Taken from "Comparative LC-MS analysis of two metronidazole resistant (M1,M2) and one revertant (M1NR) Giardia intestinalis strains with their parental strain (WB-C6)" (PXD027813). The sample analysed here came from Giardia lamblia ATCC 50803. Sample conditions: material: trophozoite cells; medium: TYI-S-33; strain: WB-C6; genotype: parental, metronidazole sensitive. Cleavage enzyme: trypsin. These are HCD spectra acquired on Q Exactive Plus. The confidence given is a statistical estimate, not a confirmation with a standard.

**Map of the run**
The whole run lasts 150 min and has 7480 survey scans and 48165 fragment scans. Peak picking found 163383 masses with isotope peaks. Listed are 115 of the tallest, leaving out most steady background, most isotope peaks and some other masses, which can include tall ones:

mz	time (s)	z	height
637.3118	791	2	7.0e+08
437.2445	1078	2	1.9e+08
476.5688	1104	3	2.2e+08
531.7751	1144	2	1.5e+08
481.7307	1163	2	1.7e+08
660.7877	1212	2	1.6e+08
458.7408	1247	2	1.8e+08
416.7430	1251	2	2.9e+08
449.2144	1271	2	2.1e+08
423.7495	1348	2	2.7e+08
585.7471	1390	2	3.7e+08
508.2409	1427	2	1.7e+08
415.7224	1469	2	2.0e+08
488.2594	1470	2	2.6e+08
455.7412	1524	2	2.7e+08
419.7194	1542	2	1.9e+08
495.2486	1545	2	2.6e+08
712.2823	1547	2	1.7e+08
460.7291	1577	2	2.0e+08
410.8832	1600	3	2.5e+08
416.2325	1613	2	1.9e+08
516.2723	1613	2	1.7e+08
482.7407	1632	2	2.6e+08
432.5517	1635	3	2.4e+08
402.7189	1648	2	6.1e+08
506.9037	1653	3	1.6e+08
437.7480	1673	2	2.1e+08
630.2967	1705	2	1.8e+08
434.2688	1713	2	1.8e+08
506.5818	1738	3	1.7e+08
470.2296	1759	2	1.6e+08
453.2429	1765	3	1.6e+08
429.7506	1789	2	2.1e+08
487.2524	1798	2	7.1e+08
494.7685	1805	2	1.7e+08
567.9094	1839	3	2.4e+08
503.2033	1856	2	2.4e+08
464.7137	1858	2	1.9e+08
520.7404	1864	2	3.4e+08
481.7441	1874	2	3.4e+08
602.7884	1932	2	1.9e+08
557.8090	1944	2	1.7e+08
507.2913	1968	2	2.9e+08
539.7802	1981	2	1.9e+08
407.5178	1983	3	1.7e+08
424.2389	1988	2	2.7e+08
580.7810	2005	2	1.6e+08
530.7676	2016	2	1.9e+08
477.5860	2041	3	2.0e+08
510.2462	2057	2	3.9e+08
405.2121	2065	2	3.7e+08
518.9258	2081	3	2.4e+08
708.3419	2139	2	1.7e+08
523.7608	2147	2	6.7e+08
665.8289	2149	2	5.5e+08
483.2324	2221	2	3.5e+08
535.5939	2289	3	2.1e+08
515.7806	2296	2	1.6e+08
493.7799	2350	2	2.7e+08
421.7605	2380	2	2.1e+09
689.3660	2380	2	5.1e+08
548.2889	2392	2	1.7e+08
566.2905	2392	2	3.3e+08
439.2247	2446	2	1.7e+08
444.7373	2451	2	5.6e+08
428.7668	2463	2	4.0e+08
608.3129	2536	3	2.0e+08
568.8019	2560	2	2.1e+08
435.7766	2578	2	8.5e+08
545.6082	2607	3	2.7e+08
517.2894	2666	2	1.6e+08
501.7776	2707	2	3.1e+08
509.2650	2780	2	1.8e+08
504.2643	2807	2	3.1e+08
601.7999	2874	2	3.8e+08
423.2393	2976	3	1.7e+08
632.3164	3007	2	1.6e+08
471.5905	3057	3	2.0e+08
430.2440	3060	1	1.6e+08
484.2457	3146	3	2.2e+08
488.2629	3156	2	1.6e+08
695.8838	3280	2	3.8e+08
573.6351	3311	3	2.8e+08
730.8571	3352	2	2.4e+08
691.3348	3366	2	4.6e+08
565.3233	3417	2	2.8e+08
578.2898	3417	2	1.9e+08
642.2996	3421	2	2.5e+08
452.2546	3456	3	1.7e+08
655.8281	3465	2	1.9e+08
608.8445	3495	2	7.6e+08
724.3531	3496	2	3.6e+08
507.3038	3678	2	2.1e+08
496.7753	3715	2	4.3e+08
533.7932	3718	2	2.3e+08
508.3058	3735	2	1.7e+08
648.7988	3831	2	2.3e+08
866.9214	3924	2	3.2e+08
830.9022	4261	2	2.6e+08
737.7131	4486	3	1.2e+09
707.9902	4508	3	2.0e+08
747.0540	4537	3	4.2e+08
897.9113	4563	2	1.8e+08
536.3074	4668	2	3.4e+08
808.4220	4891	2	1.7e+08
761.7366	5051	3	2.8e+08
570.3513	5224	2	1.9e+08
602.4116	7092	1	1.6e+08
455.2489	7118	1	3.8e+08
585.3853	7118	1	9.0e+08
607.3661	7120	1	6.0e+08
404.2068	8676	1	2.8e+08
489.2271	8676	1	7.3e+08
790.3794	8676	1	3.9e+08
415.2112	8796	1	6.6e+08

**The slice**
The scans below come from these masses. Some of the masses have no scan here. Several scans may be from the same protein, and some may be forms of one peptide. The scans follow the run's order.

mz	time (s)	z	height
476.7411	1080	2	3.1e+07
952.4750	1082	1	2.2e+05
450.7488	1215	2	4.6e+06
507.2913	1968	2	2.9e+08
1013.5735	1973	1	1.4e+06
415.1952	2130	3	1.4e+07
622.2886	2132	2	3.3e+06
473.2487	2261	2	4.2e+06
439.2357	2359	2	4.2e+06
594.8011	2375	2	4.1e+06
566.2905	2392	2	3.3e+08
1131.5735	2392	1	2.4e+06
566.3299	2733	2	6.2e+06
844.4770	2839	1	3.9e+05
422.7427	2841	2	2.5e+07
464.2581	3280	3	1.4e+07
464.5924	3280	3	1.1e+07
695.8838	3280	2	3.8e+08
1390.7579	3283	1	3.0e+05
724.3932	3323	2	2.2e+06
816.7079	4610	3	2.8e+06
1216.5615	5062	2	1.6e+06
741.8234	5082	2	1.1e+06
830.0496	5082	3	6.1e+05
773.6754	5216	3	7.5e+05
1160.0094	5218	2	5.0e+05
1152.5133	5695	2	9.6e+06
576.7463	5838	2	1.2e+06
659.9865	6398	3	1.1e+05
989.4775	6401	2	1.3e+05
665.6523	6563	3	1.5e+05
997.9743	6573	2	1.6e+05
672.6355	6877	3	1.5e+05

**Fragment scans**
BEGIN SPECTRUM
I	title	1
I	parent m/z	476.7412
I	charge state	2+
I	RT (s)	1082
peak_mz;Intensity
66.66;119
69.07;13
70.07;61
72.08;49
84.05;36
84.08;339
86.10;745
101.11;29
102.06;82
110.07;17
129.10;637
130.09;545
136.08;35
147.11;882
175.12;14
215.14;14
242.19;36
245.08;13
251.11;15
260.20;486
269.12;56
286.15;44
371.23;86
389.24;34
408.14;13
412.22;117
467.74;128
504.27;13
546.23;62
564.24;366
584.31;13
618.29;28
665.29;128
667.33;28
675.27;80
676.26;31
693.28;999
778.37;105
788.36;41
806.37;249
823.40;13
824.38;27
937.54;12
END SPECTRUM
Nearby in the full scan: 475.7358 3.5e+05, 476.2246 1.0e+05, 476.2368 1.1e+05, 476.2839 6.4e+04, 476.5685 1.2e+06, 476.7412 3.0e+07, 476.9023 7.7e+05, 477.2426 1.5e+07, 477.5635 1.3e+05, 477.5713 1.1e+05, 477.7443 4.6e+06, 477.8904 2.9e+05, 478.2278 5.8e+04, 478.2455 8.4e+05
Annotation: y1+ +K 147.11, y2+ +I 260.20, y3+ +E 389.24, y4+ +D 504.27, y5+ +Y 667.33, y6++ +R 412.22, b2+ +ER 286.15, b4+ +YD 564.24, b5+ +E 693.28, b6+ +I 806.37, y1-H2O+ 129.10, y1-NH3+ 130.09, y2-H2O+ 242.19, y3-H2O+ 371.23, b2-NH3+ 269.12, b4-H2O+ 546.23, b5-H2O+ 675.27, b5-NH3+ 676.26, b6-H2O+ 788.36, a1+ 102.06, a5+ 665.29, a6+ 778.37, precursor-H2O++ 467.74, int DE 245.08, int YDE 408.14, immonium E-H2O 84.05, immonium K-NH3 84.08, immonium L/I 86.10, immonium K 101.11, immonium Y 136.08
Assignment: ERYDEIK (almost certain, 99%)

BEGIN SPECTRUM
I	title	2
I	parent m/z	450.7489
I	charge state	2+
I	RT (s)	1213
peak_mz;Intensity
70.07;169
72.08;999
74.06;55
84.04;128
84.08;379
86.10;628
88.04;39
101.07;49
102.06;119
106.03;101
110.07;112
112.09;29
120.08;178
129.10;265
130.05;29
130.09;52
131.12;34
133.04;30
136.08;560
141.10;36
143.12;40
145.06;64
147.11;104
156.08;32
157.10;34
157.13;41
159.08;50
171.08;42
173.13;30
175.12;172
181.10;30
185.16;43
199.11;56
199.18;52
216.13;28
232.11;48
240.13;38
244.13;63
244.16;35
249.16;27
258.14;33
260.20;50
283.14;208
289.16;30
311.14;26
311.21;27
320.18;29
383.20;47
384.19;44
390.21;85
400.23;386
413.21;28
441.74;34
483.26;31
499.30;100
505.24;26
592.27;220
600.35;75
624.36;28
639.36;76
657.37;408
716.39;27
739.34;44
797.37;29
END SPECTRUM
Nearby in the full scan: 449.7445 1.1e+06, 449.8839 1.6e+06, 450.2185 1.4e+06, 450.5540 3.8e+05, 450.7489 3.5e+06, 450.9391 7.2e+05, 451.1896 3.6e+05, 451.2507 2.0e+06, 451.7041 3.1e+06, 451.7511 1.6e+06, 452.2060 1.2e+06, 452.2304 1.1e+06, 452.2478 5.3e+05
Annotation: y1+ +R 175.12, y4+ +PAG 400.23, y5+ +V 499.30, y6+ +T 600.35, y7+ +G 657.37, b2+ +SG 145.06, b3+ +V 244.13, y4-NH3+ 383.20, y7-H2O+ 639.36, y7-H2O++ 320.18, b4-H2O+ 283.14, b5-H2O+ 384.19, b6-H2O+ 483.26, a3+ 216.13, precursor-H2O++ 441.74, int GV-CO 129.10, int GV 157.10, int GT 159.08, int VGT-H2O 240.13, int VGT 258.14, immonium P 70.07, immonium V 72.08, immonium T 74.06, immonium R-NH3 112.09
Assignment: SGVGTVPAGR (almost certain, 99%)

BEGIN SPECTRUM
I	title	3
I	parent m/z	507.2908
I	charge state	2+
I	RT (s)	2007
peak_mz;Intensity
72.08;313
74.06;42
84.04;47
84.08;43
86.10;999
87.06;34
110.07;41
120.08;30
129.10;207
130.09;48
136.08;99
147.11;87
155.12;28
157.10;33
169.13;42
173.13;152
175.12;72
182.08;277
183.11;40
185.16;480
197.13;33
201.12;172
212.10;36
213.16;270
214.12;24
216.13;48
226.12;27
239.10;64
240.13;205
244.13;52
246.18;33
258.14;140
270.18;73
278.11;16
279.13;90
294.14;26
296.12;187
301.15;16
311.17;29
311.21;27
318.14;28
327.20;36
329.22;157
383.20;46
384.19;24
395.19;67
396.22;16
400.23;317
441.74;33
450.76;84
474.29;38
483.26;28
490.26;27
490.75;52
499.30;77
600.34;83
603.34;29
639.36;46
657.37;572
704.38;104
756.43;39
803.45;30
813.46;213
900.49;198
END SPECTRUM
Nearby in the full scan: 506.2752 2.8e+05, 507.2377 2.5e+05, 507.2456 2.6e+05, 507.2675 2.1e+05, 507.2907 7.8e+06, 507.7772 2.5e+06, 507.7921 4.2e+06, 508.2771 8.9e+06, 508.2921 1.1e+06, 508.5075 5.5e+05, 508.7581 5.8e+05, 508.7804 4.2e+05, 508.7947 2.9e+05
Against scan 2, this peptide measures about 113.08 Da heavier. Recurring here: that scan's y1+, y4+, y5+, y6+ and y7+. Moved by the same mass: scan 2's b2+ to 258.14 (b3+ here).
Annotation: y1+ +R 175.12, y4+ +PAG 400.23, y5+ +V 499.30, y6+ +T 600.34, y7+ +G 657.37, y8+ +V 756.43, y9+ +G 813.46, y10+ +S 900.49, b2+ +IS 201.12, b3+ +G 258.14, y4-NH3+ 383.20, y7-H2O+ 639.36, y10-H2O++ 441.74, b2-H2O+ 183.11, b3-H2O+ 240.13, b5-H2O+ 396.22, a2+ 173.13, int GV-CO 129.10, int GV 157.10, int VP-CO 169.13, int VP 197.13, int GVG 214.12, int PAG 226.12, int SGV 244.13, int SGVG 301.15, immonium V 72.08, immonium T 74.06, immonium L/I 86.10
Assignment: ISGVGTVPAGR (almost certain, 99%)

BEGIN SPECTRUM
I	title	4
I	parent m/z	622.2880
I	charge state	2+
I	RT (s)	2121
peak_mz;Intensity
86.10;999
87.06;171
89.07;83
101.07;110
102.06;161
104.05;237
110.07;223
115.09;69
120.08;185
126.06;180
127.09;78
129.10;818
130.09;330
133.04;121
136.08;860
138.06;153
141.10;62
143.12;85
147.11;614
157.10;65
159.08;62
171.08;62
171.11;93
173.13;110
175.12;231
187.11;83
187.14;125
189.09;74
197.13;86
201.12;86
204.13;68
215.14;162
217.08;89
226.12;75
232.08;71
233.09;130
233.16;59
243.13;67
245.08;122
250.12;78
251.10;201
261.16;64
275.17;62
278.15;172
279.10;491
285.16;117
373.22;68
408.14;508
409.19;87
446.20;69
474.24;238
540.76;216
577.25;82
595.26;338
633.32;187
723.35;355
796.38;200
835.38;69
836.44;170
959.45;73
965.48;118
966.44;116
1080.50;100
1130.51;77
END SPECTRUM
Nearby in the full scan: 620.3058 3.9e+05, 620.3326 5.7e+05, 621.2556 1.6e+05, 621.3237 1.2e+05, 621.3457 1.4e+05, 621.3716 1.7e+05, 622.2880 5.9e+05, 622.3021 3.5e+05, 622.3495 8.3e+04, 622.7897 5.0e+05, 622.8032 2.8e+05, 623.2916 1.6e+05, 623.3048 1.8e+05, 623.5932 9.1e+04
Annotation: y1+ +K 147.11, y2+ +M 278.15, y3+ +M 409.19, y5+ +GE 595.26, y6+ +K 723.35, y7+ +I 836.44, y8+ +E 965.48, y9+ +D 1080.50, y9++ 540.76, b2+ +YD 279.10, b3+ +E 408.14, b7+ 835.38, y1-H2O+ 129.10, y1-NH3+ 130.09, y5-H2O+ 577.25, y8-H2O++ 474.24, a2+ 251.10, int EI-CO 215.14, int DE-CO 217.08, int EI 243.13, int DE 245.08, int KGEM 446.20, immonium L/I 86.10, immonium E 102.06, immonium M 104.05, immonium Y 136.08
Assignment: YDEIKGEMMK (almost certain, 99%)
Likely interfering peptide: IGNYYGATEGAK, 2+, precursor 622.30. Ions: b2+ 171.11, y3+ 275.17, b3+ 285.16, y7+ 633.32, y8+ 796.38, y9+ 959.45, y11+ 1130.51

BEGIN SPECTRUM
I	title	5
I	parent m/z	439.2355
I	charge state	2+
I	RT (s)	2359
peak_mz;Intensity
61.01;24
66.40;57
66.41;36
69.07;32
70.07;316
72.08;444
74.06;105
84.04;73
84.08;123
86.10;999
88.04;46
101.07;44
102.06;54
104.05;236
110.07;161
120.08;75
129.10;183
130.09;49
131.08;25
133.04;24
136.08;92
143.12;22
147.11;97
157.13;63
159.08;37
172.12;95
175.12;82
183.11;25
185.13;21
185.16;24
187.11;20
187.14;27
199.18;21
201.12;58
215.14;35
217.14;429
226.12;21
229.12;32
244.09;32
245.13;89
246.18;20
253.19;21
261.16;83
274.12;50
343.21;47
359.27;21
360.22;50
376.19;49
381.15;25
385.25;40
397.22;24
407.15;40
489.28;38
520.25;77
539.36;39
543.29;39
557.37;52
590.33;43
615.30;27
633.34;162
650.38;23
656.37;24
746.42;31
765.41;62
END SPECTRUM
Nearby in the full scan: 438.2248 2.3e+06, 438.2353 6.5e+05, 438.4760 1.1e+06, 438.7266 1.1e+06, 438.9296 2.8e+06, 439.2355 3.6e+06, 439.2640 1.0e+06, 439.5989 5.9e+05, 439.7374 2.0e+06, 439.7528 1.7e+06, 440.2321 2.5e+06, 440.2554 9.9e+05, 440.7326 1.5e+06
Annotation: y1+ +K 147.11, y2+ +N 261.16, y3+ +V 360.22, y4+ +C[+57.0215] 520.25, y5+ +I 633.34, y6+ +I 746.42, b2+ +MI 245.13, y1-H2O+ 129.10, y1-NH3+ 130.09, a2+ 217.14, int IC[+57.0215] 274.12, immonium V 72.08, immonium K-NH3 84.08, immonium L/I 86.10, immonium M 104.05, immonium C(cam) 133.04
Assignment: MIIC[+57.0215]VNK (highly likely, 95%)

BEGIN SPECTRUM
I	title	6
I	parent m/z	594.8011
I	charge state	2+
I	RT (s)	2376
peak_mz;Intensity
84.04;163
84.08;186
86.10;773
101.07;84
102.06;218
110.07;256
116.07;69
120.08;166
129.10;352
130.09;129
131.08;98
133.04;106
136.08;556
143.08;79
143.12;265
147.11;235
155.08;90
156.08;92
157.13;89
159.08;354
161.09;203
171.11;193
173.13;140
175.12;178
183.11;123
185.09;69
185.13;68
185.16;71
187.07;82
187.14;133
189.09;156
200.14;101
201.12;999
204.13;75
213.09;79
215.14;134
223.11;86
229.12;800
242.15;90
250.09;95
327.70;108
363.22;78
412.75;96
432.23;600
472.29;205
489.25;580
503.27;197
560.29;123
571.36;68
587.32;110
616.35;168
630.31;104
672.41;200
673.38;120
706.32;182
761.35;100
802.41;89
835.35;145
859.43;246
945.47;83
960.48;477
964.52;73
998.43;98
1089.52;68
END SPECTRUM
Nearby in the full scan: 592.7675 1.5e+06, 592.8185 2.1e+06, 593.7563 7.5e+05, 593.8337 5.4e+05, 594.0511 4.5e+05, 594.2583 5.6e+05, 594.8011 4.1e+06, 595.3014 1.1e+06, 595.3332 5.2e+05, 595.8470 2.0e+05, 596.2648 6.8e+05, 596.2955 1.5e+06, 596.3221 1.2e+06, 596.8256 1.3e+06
Annotation: y1+ +K 147.11, y4+ +PGM 432.23, y5+ +A 503.27, y6+ +L 616.35, y7+ +E[+57.0215] 802.41, y8+ +G 859.43, y9+ +T 960.48, y10+ +E 1089.52, b2+ +VE 229.12, y1-H2O+ 129.10, y1-NH3+ 130.09, a2+ 201.12, immonium E-H2O 84.04, immonium K-NH3 84.08, immonium L/I 86.10, immonium E 102.06
Assignment: VETGE[+57.0215]LAPGMK (more likely than not, 70%)

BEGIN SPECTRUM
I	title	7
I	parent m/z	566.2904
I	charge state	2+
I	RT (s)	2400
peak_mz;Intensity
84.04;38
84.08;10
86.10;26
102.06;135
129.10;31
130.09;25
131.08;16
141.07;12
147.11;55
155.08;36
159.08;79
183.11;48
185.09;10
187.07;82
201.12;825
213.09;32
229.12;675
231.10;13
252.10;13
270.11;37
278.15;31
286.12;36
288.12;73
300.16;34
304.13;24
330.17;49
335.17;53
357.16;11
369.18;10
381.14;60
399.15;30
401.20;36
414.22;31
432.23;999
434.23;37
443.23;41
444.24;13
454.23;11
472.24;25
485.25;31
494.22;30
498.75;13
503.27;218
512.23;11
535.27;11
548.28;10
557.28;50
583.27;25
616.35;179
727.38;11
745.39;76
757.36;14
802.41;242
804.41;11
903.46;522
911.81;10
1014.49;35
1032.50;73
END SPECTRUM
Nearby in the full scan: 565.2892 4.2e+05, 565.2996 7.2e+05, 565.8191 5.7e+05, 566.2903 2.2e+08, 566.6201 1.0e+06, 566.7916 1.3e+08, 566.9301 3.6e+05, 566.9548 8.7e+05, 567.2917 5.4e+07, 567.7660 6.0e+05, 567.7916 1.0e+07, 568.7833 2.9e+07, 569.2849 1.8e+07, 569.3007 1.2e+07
Annotation: y1+ +K 147.11, y2+ +M 278.15, y3+ +G 335.17, y4+ +P 432.23, y5+ +A 503.27, y6+ +L 616.35, y7+ +E 745.39, y8+ +G 802.41, y9+ +T 903.46, y10+ +E 1032.50, b2+ +VE 229.12, b3+ +T 330.17, y1-H2O+ 129.10, y1-NH3+ 130.09, y4-H2O+ 414.22, y7-H2O+ 727.38, y9-H2O++ 443.23, y10-H2O+ 1014.49, b4-H2O+ 369.18, a2+ 201.12, precursor-H2O++ 557.28, int TG-CO 131.08, int TG-H2O 141.07, int PG 155.08, int TG 159.08, int GE 187.07, int ET-H2O 213.09, int ET 231.10, int ETG-H2O 270.11, int PGM 286.12, int ETG 288.12, int GEL 300.16, int APGM 357.16, int TGEL 401.20, immonium E-H2O 84.04, immonium K-NH3 84.08, immonium L/I 86.10, immonium E 102.06
Assignment: VETGELAPGMK (almost certain, 99%)

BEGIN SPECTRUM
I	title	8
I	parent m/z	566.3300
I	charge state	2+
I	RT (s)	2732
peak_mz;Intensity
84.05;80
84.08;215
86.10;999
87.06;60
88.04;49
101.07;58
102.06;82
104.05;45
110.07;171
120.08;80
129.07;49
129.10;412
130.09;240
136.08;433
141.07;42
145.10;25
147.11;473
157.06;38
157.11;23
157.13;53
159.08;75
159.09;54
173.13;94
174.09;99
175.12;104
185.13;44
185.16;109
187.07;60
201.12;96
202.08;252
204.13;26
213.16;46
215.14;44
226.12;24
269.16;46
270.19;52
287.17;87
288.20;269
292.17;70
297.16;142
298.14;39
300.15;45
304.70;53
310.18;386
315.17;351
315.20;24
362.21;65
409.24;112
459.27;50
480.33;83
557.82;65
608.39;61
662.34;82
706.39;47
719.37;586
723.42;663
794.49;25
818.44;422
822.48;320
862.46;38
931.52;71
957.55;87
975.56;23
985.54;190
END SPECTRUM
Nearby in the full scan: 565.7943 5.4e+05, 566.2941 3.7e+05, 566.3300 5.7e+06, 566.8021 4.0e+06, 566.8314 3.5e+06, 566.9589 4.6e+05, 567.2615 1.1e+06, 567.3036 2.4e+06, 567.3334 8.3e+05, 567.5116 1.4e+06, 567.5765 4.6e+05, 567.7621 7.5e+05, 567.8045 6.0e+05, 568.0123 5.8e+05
Annotation: y1+ +K 147.11, y2+ +Y 310.18, y3+ +V 409.24, y7+ 862.46, y8+ +L 975.56, b2+ +RL 270.19, b4+ +PI 480.33, b5+ +Q 608.39, b5++ 304.70, b6+ +D 723.42, b6++ 362.21, b7+ +V 822.48, b8+ +Y 985.54, y1-H2O+ 129.10, y1-NH3+ 130.09, y2-H2O+ 292.17, y8-H2O+ 957.55, b6-NH3+ 706.39, a7+ 794.49, precursor-NH3++ 557.82, immonium Q-NH3 84.05, immonium K-NH3 84.08, immonium L/I 86.10, immonium D 88.04, immonium Q 101.07, immonium Y 136.08
Assignment: RLPIQDVYK (almost certain, 99%)

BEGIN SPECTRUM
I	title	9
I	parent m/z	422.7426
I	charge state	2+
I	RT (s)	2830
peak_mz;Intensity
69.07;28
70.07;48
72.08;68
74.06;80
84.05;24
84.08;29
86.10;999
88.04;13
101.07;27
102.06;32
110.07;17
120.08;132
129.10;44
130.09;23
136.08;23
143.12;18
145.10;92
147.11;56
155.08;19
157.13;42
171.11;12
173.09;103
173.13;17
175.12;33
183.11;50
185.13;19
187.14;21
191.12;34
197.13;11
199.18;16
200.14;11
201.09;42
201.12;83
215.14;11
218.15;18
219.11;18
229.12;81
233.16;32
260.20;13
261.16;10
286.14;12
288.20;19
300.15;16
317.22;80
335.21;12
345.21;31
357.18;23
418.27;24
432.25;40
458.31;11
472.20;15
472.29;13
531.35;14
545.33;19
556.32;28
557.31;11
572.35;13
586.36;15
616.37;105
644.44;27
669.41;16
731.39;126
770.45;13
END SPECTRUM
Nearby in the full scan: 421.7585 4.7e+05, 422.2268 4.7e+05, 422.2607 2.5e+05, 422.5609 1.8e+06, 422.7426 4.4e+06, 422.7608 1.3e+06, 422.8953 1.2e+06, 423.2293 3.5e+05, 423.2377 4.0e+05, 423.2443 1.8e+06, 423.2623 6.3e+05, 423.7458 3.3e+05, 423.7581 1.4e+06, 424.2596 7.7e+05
Annotation: y1+ +K 147.11, y2+ +L 260.20, y3+ +G 317.22, y4+ +D 432.25, y5+ +I 545.33, y6+ +A 616.37, y7+ +D 731.39, b2+ +ID 229.12, b3+ +A 300.15, y1-H2O+ 129.10, y1-NH3+ 130.09, a2+ 201.12, int GL-CO 143.12, int AI-CO 157.13, int GL 171.11, int AI 185.13, int IDG 286.14, int AIDG 357.18, immonium K-NH3 84.08, immonium L/I 86.10, immonium D 88.04
Assignment: IDAIDGLK (almost certain, 99%)

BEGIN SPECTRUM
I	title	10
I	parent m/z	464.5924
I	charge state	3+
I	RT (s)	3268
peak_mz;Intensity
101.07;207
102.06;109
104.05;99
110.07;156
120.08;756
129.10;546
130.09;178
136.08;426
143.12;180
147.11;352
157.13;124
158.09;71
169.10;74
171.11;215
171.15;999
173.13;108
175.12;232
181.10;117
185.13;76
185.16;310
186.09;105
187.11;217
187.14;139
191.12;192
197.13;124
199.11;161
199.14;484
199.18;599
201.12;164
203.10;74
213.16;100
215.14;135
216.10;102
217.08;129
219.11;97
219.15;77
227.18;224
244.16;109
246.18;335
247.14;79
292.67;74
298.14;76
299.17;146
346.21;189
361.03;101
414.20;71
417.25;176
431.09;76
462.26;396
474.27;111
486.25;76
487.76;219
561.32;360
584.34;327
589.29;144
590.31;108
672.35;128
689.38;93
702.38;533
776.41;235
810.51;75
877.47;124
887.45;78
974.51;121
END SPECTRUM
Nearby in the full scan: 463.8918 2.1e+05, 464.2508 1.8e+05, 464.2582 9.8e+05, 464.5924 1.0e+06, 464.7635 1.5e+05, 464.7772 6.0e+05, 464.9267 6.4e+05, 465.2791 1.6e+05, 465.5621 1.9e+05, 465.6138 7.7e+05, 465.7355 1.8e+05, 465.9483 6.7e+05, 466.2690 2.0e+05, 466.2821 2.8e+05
Annotation: y1+ +K 147.11, y2+ +V 246.18, y4+ +SE 462.26, y5+ +V 561.32, y6+ +Q 689.38, y7+ +S 776.41, y8+ +T 877.47, y9+ +P 974.51, y9++ 487.76, b2+ +VV 199.14, b3+ +F 346.21, b4+ +A 417.25, b7+ +PTS 702.38, y1-H2O+ 129.10, y1-NH3+ 130.09, y6-NH3+ 672.35, a2+ 171.15, int AP 169.10, int PT-CO 171.11, int PT-H2O 181.10, int VS 187.11, int FA-CO 191.12, int PT 199.11, int SQ 216.10, int SE 217.08, int FA 219.11, int VF-CO 219.15, int VF 247.14, int PTSQ 414.20, immonium Q 101.07, immonium E 102.06, immonium F 120.08
Assignment: VVFAPTSQVSEVK as its M+1 isotope (almost certain, 99%)

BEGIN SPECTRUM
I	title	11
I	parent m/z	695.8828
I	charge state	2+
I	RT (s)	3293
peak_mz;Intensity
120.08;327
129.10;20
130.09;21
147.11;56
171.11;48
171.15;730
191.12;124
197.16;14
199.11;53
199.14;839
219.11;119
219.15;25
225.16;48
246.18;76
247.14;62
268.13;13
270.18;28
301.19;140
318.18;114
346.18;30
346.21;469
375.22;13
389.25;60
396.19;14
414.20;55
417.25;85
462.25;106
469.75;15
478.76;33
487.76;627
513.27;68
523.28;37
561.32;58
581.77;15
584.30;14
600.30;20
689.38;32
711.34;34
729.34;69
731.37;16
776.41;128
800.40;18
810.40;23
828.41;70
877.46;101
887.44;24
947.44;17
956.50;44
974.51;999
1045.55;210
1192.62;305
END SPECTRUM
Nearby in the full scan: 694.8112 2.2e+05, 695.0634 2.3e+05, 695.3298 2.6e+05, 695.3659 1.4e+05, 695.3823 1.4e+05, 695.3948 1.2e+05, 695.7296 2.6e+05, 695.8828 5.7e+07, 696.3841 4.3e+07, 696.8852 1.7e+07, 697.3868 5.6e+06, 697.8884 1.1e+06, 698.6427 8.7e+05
Annotation: y1+ +K 147.11, y2+ +V 246.18, y3+ +E 375.22, y4+ +S 462.25, y5+ +V 561.32, y6+ +Q 689.38, y7+ +S 776.41, y8+ +T 877.46, y9+ +P 974.51, y9++ 487.76, y10+ +A 1045.55, y10++ 523.28, y11+ +F 1192.62, b2+ +VV 199.14, b3+ +F 346.21, b4+ +A 417.25, y1-H2O+ 129.10, y1-NH3+ 130.09, y9-H2O+ 956.50, y9-H2O++ 478.76, a2+ 171.15, a4+ 389.25, int PT-CO 171.11, int FA-CO 191.12, int PT 199.11, int FA 219.11, int VF 247.14, int VFA 318.18, int PTSQ 414.20, int PTSQV 513.27, int PTSQVS 600.30, immonium F 120.08
Assignment: VVFAPTSQVSEVK (almost certain, 99%)

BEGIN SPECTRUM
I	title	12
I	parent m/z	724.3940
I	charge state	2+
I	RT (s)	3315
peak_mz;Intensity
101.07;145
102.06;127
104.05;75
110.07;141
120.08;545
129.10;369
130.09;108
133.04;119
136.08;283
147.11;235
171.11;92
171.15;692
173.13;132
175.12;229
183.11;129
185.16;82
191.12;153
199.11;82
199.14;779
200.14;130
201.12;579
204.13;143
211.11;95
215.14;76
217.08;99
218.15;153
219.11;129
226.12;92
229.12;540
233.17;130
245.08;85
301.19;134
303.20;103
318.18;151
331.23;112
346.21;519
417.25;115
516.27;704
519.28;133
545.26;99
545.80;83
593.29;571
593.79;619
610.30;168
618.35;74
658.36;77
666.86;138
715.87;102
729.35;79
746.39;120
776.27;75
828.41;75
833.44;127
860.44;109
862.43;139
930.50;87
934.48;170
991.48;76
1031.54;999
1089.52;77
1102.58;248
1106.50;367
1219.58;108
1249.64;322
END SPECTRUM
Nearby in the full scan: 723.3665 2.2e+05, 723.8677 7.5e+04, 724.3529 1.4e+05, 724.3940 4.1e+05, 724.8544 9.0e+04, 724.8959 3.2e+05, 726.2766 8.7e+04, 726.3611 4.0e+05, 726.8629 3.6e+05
Relative to scan 11, the neutral mass is about 57.02 Da heavier. Shared peaks include scan 11's b2+, b3+, b4+ and y1+. Moved by the same mass: that scan's y4+ to 519.28, y5+ to 618.35, y7+ to 833.44, y8+ to 934.48, y9+ to 1031.54.
Annotation: y1+ +K 147.11, y4+ +SE[+57.0215]V 519.28, y5+ +V 618.35, y7+ +SQ 833.44, y8+ +T 934.48, y9+ +P 1031.54, y9++ 516.27, y10+ +A 1102.58, y11+ +F 1249.64, b2+ +VV 199.14, b3+ +F 346.21, b4+ +A 417.25, y1-H2O+ 129.10, y1-NH3+ 130.09, a2+ 171.15, int PT-CO 171.11, int FA-CO 191.12, int PT 199.11, int FA 219.11, int VFA 318.18, immonium Q 101.07, immonium F 120.08
Assignment: VVFAPTSQVSE[+57.0215]VK (about even, 50%)

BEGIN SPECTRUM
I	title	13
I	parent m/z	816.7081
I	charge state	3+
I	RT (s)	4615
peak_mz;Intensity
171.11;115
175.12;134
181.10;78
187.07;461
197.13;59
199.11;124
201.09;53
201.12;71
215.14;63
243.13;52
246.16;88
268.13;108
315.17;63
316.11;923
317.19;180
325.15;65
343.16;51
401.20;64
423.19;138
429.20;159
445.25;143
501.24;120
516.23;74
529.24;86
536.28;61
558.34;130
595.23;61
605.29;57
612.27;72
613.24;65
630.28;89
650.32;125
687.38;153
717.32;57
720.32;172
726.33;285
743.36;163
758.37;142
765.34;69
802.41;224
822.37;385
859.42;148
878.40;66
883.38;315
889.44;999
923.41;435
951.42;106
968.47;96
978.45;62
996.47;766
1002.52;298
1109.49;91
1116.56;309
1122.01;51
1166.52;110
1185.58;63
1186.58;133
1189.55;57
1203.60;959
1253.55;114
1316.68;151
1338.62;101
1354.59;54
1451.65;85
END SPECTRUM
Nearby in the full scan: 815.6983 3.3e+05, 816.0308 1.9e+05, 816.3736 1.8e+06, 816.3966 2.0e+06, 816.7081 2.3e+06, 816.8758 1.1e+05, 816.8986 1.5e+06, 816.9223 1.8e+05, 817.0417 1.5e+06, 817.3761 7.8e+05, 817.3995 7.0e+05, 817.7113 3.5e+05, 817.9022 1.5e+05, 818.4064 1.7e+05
Annotation: y3+ +M[+15.9949]EK 423.19, y4+ +I 536.28, y5+ +N 650.32, y6+ +D 765.34, y7+ +G 822.37, y8+ +T 923.41, y9+ +W 1109.49, y10+ +G 1166.52, y11+ +S 1253.55, y12+ +T 1354.59, y13+ +P 1451.65, y13++ 726.33, b5+ 605.29, b6+ +D 720.32, b7+ +Y 883.38, b8+ +I 996.47, b12+ 1338.62, y7-CH4SO+ 758.37, y8-CH4SO+ 859.42, y11-CH4SO+ 1189.55, y13-H2O++ 717.32, b8-H2O+ 978.45, a8+ 968.47, int DNI 343.16, int PTSGW 529.24
Assignment: KAEEFDYIPTSGWTGDNIM[+15.9949]EK as its M+1 isotope (almost certain, 99%)

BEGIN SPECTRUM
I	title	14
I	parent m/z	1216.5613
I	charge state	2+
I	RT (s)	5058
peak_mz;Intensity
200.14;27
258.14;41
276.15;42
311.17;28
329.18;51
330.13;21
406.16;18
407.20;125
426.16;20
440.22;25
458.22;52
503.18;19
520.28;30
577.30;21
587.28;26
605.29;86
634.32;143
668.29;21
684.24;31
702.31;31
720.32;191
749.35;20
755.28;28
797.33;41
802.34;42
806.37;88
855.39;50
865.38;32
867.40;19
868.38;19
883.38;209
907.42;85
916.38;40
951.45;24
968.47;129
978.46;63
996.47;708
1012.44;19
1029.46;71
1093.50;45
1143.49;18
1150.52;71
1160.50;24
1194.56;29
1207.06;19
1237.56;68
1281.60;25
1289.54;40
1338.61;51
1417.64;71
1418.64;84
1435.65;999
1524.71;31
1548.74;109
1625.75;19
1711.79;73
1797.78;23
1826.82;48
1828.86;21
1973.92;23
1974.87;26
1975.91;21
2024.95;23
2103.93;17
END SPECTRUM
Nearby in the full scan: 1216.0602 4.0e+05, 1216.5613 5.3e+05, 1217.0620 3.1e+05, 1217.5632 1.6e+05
Annotation: y2+ +EK 276.15, y3+ +M 407.20, y4+ +I 520.28, y5+ +N 634.32, y6+ +D 749.35, y7+ +G 806.37, y8+ +T 907.42, y10+ +GW 1150.52, y11+ +S 1237.56, y13+ +PT 1435.65, y14+ +I 1548.74, y15+ +Y 1711.79, y16+ +D 1826.82, b2+ +KA 200.14, b3+ +E 329.18, b4+ +E 458.22, b5+ +F 605.29, b6+ +D 720.32, b7+ +Y 883.38, b8+ +I 996.47, b10+ +PT 1194.56, b11+ +S 1281.60, b12+ +G 1338.61, b13+ +W 1524.71, b14+ +T 1625.75, b16+ +GD 1797.78, y2-H2O+ 258.14, y13-H2O+ 1417.64, y13-NH3+ 1418.64, y20-NH3++ 1143.49, b3-H2O+ 311.17, b4-H2O+ 440.22, b5-H2O+ 587.28, b6-H2O+ 702.31, b7-H2O+ 865.38, b8-H2O+ 978.46, a5+ 577.30, a7+ 855.39, a8+ 968.47, precursor-H2O++ 1207.06, int AEE 330.13, int EEF 406.16, int FDY 426.16
Assignment: KAEEFDYIPTSGWTGDNIMEK as its M+1 isotope (almost certain, 99%)

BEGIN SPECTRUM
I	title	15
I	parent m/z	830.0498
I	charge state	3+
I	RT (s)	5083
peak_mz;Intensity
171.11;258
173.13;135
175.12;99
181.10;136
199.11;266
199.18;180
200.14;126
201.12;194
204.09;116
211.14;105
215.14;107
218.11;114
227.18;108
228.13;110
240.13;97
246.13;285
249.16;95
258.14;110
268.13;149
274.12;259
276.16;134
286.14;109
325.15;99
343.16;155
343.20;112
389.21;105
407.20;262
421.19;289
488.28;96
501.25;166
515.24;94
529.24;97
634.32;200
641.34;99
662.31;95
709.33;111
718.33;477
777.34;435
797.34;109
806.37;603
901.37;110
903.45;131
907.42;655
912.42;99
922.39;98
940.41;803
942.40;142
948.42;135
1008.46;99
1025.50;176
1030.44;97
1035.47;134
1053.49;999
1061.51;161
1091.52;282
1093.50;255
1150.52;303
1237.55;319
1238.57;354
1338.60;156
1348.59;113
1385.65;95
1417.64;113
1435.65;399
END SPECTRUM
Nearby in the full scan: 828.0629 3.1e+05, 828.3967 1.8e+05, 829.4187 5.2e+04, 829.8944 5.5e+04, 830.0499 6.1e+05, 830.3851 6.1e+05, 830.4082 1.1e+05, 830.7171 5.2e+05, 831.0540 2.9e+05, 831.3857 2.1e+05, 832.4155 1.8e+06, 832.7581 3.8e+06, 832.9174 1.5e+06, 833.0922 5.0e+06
Annotation: y2+ +EK 276.16, y3+ +M 407.20, y5+ +NI 634.32, y7+ +GD 806.37, y8+ +T 907.42, y9+ +W 1093.50, y11+ +SG 1237.55, y13+ +PT 1435.65, y13++ 718.33, b4+ 515.24, b5+ +F 662.31, b6+ +D 777.34, b7+ +Y 940.41, b8+ +I 1053.49, y2-H2O+ 258.14, y13-H2O+ 1417.64, y13-H2O++ 709.33, b2-NH3+ 240.13, b7-H2O+ 922.39, b8-H2O+ 1035.47, a8+ 1025.50, int PT-CO 171.11, int PT-H2O 181.10, int PT 199.11, int NI-CO 200.14, int IP 211.14, int NI 228.13, int PTS-H2O 268.13, int PTS 286.14, int DNI 343.16, int PTSGW 529.24
Assignment: [+57.0215]-KAEEFDYIPTSGWTGDNIMEK (about even, 45%); else KAE[+57.0215]EFDYIPTSGWTGDNIMEK (less likely, 10%); else KAEE[+57.0215]FDYIPTSGWTGDNIMEK (less likely, 10%)

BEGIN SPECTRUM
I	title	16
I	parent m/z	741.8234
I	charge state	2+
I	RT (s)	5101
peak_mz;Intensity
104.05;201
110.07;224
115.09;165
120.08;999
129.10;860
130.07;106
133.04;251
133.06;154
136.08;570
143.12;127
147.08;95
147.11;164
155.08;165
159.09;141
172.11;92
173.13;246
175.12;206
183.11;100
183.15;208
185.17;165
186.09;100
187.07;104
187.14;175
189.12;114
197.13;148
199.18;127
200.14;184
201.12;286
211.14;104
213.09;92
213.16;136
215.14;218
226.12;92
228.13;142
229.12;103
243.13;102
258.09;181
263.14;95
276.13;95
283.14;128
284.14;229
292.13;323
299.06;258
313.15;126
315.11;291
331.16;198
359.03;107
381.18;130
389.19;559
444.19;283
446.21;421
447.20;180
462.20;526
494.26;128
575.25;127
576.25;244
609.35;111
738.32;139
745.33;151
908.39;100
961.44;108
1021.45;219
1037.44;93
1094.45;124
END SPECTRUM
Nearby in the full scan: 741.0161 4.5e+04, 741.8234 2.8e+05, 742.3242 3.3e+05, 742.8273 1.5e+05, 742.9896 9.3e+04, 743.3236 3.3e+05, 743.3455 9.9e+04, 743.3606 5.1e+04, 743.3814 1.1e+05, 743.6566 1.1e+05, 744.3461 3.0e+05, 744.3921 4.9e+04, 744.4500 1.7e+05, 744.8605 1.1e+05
Annotation: y2+ +C[+57.0215]L 292.13, y3+ +P 389.19, y4+ +G 446.21, y5+ +E 575.25, y6+ +Y 738.32, y8+ +PW 1021.45, b3+ +SDK 331.16, b4+ +M 462.20, b6+ +PW 745.33, b7+ +Y 908.39, b8+ +E 1037.44, b9+ +G 1094.45, b3-H2O+ 313.15, b4-H2O+ 444.19, int GPC[+57.0215] 315.11, int PWY 447.20, int PWYE 576.25, immonium M 104.05, immonium C(cam) 133.04, immonium Y 136.08, immonium W 159.09
Assignment: SDKMPWYEGPC[+57.0215]L (almost certain, 99%)

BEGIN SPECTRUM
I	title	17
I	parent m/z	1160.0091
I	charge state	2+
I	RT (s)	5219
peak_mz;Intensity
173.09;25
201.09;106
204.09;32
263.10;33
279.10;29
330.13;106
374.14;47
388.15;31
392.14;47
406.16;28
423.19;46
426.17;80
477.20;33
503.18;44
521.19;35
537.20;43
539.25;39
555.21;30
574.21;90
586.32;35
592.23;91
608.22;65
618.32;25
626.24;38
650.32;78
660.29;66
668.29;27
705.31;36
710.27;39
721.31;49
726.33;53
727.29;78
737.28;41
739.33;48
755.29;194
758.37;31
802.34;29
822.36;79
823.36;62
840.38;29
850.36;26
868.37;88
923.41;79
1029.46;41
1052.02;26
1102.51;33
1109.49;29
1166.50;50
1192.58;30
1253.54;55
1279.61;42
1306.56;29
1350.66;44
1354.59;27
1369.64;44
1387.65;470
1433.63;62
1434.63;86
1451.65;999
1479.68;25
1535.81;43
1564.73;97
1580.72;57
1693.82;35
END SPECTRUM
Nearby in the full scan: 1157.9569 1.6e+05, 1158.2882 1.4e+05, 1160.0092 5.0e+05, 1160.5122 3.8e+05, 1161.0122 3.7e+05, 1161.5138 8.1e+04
Annotation: y3+ +M[+15.9949]EK 423.19, y5+ +NI 650.32, y7+ +GD 822.36, y8+ +T 923.41, y9+ +W 1109.49, y10+ +G 1166.50, y11+ +S 1253.54, y12+ +T 1354.59, y13+ +P 1451.65, y13++ 726.33, y14+ +I 1564.73, b2+ +AE 201.09, b3+ +E 330.13, b4+ +F 477.20, b5+ +D 592.23, b6+ +Y 755.29, b7+ +I 868.37, y3-NH3+ 406.16, y5-CH4SO+ 586.32, y7-CH4SO+ 758.37, y10-CH4SO+ 1102.51, y13-CH4SO+ 1387.65, y13-H2O+ 1433.63, y13-NH3+ 1434.63, b5-H2O+ 574.21, b6-H2O+ 737.28, b7-H2O+ 850.36, a2+ 173.09, a6+ 727.29, a7+ 840.38, int FD 263.10, int DY 279.10, int FDY 426.17, int EEFD 521.19, int FDYI 539.25, int EFDY 555.21
Assignment: AEEFDYIPTSGWTGDNIM[+15.9949]EK (almost certain, 99%)

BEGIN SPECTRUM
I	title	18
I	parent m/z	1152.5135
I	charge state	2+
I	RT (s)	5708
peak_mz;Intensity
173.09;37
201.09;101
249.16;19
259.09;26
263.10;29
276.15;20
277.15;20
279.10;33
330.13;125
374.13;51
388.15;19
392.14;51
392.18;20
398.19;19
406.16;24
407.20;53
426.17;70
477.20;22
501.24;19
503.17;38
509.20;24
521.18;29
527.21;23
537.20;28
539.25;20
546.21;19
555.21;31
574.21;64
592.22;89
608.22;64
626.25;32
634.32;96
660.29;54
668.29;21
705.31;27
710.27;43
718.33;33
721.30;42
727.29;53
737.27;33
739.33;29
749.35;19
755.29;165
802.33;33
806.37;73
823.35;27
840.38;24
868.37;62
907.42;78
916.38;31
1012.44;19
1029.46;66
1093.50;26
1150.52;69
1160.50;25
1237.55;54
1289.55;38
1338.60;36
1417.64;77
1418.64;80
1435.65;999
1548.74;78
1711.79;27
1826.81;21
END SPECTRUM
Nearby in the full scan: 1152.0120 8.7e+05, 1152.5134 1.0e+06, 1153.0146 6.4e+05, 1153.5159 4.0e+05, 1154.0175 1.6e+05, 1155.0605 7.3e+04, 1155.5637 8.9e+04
Annotation: y2+ +EK 276.15, y3+ +M 407.20, y5+ +NI 634.32, y6+ +D 749.35, y7+ +G 806.37, y8+ +T 907.42, y9+ +W 1093.50, y10+ +G 1150.52, y11+ +S 1237.55, y12+ +T 1338.60, y13+ +P 1435.65, y13++ 718.33, y14+ +I 1548.74, y15+ +Y 1711.79, y16+ +D 1826.81, b2+ +AE 201.09, b3+ +E 330.13, b4+ +F 477.20, b5+ +D 592.22, b6+ +Y 755.29, b7+ +I 868.37, y13-H2O+ 1417.64, y13-NH3+ 1418.64, b5-H2O+ 574.21, b6-H2O+ 737.27, a2+ 173.09, a6+ 727.29, a7+ 840.38, int YI-CO 249.16, int FD 263.10, int YI 277.15, int DY 279.10, int TGDN 388.15, int DYI 392.18, int EEF 406.16, int FDY 426.17, int FDYI 539.25, int EFDY 555.21
Assignment: AEEFDYIPTSGWTGDNIMEK as its M+1 isotope (almost certain, 99%)

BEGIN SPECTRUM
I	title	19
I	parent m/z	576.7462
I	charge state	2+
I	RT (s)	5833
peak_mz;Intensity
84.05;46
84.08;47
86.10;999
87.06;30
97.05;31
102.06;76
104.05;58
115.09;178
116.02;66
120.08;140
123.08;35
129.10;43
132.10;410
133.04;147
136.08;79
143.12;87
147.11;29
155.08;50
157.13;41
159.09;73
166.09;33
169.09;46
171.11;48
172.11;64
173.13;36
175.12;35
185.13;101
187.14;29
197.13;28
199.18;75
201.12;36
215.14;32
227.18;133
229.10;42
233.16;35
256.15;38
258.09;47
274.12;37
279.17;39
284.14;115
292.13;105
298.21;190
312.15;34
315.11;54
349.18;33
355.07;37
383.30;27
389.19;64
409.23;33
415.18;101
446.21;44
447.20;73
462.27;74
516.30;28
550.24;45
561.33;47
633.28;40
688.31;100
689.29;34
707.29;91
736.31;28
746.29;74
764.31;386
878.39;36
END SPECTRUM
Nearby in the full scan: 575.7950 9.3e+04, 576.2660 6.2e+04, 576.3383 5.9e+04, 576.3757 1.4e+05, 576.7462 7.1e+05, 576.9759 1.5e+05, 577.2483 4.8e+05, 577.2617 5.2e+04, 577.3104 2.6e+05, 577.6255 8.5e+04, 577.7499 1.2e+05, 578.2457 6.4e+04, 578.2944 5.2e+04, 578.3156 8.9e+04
Against scan 16, this peptide measures about 330.15 Da lighter. The peaks in common include that scan's y2+, y3+ and y4+. Shifted by that mass: scan 16's b6+ to 415.18 (b3+ here), b8+ to 707.29 (b5+ here), b9+ to 764.31 (b6+ here).
Annotation: y1+ +L 132.10, y2+ +C[+57.0215] 292.13, y3+ +P 389.19, y4+ +G 446.21, b2+ +MP 229.10, b3+ +W 415.18, b5+ +YE 707.29, b6+ +G 764.31, y2-H2O+ 274.12, b6-H2O+ 746.29, a6+ 736.31, int GP 155.08, int PW-CO 256.15, int PC[+57.0215] 258.09, int PW 284.14, int GPC[+57.0215] 315.11, int PWY 447.20, immonium E-H2O 84.05, immonium L/I 86.10, immonium E 102.06, immonium M 104.05, immonium C(cam) 133.04, immonium Y 136.08, immonium W 159.09
Assignment: MPWYEGPC[+57.0215]L (almost certain, 99%)

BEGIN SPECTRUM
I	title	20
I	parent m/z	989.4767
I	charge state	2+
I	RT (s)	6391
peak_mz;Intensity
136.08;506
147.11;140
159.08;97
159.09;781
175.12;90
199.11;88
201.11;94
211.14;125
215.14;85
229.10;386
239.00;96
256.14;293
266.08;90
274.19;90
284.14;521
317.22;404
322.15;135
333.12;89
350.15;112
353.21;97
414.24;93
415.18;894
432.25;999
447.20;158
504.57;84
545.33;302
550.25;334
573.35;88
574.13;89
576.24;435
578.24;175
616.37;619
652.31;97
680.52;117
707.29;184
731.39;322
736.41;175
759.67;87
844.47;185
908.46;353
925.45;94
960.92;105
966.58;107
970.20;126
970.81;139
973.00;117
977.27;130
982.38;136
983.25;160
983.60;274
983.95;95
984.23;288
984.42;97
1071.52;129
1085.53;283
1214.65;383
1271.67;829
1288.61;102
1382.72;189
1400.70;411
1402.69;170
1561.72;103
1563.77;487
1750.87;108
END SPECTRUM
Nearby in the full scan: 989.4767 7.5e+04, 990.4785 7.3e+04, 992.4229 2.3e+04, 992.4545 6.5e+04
Compared with scan 19, the neutral mass is about 825.46 Da heavier. The peaks in common include that scan's b2+, b3+ and b5+. Moved by the same mass: scan 19's y3+ to 1214.65 (y11+ here), y4+ to 1271.67 (y12+ here).
Annotation: y1+ +K 147.11, y3+ +GL 317.22, y4+ +D 432.25, y5+ +I 545.33, y6+ +A 616.37, y7+ +D 731.39, y8+ +I 844.47, y11+ +PC[+57.0215]L 1214.65, y12+ +G 1271.67, y13+ +E 1400.70, y14+ +Y 1563.77, b2+ +MP 229.10, b3+ +W 415.18, b4+ +Y 578.24, b5+ +E 707.29, y4-H2O+ 414.24, y13-H2O+ 1382.72, a2+ 201.11, a4+ 550.25, int PW-CO 256.14, int PW 284.14, int WY-CO 322.15, int WY 350.15, int PWY 447.20, int PWYE 576.24, immonium Y 136.08, immonium W 159.09
Assignment: MPWYEGPC[+57.0215]LIDAIDGLK (almost certain, 99%)

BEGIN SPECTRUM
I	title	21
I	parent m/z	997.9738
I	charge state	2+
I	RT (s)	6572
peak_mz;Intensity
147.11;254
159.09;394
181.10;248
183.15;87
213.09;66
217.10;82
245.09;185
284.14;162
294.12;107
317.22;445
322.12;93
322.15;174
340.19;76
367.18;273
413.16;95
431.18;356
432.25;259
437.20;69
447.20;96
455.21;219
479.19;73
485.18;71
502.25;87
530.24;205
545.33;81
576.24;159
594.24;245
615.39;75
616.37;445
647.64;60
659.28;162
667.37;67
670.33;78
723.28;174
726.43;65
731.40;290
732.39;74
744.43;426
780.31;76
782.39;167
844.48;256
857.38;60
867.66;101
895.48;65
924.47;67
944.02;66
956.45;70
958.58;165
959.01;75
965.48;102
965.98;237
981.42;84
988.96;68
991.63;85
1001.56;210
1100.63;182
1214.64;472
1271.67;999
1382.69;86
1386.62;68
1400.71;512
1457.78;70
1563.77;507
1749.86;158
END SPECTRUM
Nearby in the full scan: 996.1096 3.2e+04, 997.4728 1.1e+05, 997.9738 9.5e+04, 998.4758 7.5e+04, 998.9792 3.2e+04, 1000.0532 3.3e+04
Annotation: y1+ +K 147.11, y3+ +GL 317.22, y4+ +D 432.25, y5+ +I 545.33, y6+ +A 616.37, y7+ +D 731.40, y8+ +I 844.48, y11+ +PC[+57.0215]L 1214.64, y12+ +G 1271.67, y13+ +E 1400.71, y14+ +Y 1563.77, y14++ 782.39, y15+ +W 1749.86, b2+ +M[+15.9949]P 245.09, b3+ +W 431.18, b4+ +Y 594.24, b5+ +E 723.28, b6+ +G 780.31, y13-H2O+ 1382.69, b2-CH4SO+ 181.10, b3-CH4SO+ 367.18, b3-H2O+ 413.16, b4-CH4SO+ 530.24, b4-H2O+ 576.24, b5-CH4SO+ 659.28, a2+ 217.10, precursor-CH4SO++ 965.48, precursor-NH3++ 988.96, int PW 284.14, int PWY 447.20, immonium W 159.09, precursor-CH4SO++ iso1 965.98
Assignment: M[+15.9949]PWYEGPC[+57.0215]LIDAIDGLK as its M+1 isotope (almost certain, 99%)

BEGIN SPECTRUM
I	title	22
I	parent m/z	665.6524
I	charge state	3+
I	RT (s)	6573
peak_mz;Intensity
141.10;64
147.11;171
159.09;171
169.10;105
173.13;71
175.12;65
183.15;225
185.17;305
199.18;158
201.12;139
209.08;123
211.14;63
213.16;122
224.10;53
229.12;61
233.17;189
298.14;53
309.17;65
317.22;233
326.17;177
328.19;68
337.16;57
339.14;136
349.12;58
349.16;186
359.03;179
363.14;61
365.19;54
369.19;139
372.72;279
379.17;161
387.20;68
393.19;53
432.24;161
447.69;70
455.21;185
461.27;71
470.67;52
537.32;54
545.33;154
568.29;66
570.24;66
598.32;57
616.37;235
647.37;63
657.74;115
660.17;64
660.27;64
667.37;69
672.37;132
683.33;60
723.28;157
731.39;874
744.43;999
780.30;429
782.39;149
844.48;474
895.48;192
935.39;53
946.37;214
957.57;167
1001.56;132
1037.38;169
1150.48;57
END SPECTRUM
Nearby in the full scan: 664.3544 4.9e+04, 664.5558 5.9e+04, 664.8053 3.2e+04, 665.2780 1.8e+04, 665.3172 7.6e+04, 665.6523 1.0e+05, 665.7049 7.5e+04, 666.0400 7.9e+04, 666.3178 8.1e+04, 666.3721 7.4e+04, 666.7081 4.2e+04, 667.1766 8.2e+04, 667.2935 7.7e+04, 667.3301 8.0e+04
Annotation: y1+ +K 147.11, y3+ +GL 317.22, y4+ +D 432.24, y5+ +I 545.33, y6+ +A 616.37, y7+ +D 731.39, y8+ +I 844.48, y9+ +L 957.57, y14++ 782.39, b5+ 723.28, b6+ +G 780.30, b8+ +PC[+57.0215] 1037.38, b9+ +L 1150.48, immonium W 159.09
Assignment: M[+15.9949]PWYEGPC[+57.0215]LIDAIDGLK as its M+1 isotope (highly likely, 90%); else MPW[+15.9949]YEGPC[+57.0215]LIDAIDGLK as its M+1 isotope (less likely, 10%)

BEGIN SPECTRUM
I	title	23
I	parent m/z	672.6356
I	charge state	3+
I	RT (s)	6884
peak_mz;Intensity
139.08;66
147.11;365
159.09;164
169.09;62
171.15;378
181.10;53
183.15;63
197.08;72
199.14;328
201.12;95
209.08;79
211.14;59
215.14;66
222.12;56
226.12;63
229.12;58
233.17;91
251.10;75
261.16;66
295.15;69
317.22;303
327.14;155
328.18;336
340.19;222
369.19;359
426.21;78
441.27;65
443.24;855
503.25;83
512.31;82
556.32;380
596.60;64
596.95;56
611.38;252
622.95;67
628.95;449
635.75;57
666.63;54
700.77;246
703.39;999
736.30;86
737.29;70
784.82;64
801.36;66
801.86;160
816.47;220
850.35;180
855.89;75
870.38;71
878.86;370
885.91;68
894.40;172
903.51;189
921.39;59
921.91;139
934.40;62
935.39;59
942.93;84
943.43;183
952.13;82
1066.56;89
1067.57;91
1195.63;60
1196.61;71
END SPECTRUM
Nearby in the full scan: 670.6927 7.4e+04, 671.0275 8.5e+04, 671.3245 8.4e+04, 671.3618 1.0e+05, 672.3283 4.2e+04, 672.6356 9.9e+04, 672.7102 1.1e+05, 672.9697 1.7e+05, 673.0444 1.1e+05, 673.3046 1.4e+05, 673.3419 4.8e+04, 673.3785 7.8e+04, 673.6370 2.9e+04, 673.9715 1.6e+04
Annotation: y1+ +K 147.11, y3+ +GL 317.22, y14++ 801.36, y15++ +W 894.40, y15+++ 596.60, y16++ +P 942.93, y16+++ 628.95, precursor-H2O+++ 666.63, immonium W 159.09, y16++ iso1 943.43
Assignment: MPWYEGPC[+57.0215]LIDAIDGLK, carrying a calcium ion in place of two protons (+37.947 Da) at an undetermined site (about even, 40%)

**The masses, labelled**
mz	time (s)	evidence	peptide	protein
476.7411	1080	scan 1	ERYDEIK	TEF1
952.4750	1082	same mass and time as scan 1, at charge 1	ERYDEIK	TEF1
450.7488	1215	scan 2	SGVGTVPAGR	TEF1
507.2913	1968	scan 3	ISGVGTVPAGR	TEF1
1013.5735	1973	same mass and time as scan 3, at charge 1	ISGVGTVPAGR	TEF1
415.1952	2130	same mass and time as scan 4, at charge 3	YDEIKGEMMK	TEF1
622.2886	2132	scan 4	YDEIKGEMMK	TEF1
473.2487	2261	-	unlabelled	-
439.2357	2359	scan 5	MIIC[+57.0215]VNK	TEF1
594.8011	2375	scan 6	VETGE[+57.0215]LAPGMK (uncertain)	TEF1, if the peptide is right
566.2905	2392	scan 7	VETGELAPGMK	TEF1
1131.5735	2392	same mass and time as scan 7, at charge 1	VETGELAPGMK	TEF1
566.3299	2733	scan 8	RLPIQDVYK	TEF1
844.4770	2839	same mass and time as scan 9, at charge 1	IDAIDGLK	TEF1
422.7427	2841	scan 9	IDAIDGLK	TEF1
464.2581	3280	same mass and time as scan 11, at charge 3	VVFAPTSQVSEVK	TEF1
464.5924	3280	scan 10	VVFAPTSQVSEVK as its M+1 isotope	TEF1
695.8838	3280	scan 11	VVFAPTSQVSEVK	TEF1
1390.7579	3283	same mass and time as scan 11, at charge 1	VVFAPTSQVSEVK	TEF1
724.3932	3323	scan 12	VVFAPTSQVSE[+57.0215]VK (uncertain)	TEF1, if the peptide is right
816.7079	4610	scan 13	KAEEFDYIPTSGWTGDNIM[+15.9949]EK as its M+1 isotope	TEF1
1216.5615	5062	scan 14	KAEEFDYIPTSGWTGDNIMEK as its M+1 isotope	TEF1
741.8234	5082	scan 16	SDKMPWYEGPC[+57.0215]L	TEF1
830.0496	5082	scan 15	[+57.0215]-KAEEFDYIPTSGWTGDNIMEK (only a guess)	TEF1, if the peptide is right
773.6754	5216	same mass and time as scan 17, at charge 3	AEEFDYIPTSGWTGDNIM[+15.9949]EK	TEF1
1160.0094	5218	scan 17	AEEFDYIPTSGWTGDNIM[+15.9949]EK	TEF1
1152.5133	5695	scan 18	AEEFDYIPTSGWTGDNIMEK as its M+1 isotope	TEF1
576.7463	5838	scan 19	MPWYEGPC[+57.0215]L	TEF1
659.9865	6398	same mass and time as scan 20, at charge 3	MPWYEGPC[+57.0215]LIDAIDGLK	TEF1
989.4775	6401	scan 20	MPWYEGPC[+57.0215]LIDAIDGLK	TEF1
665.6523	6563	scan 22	M[+15.9949]PWYEGPC[+57.0215]LIDAIDGLK as its M+1 isotope (site uncertain)	TEF1
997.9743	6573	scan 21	M[+15.9949]PWYEGPC[+57.0215]LIDAIDGLK as its M+1 isotope	TEF1
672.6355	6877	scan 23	MPWYEGPC[+57.0215]LIDAIDGLK plus a calcium ion in place of two protons (+37.947 Da), site not determined (only a guess)	TEF1, if the peptide is right

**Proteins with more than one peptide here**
- Scans 1, 2, 3, 4, 5, 7, 8, 9, 10, 11, 13, 14, 16, 17, 18, 19, 20, 21 and 22: 14 peptides of Elongation factor 1-alpha (TEF1, Q08046). These scans cover residues 128-134, 145-156, 165-205 and 216-259 of its 396 residues. Scans 6, 12, 15 and 23 may belong here too.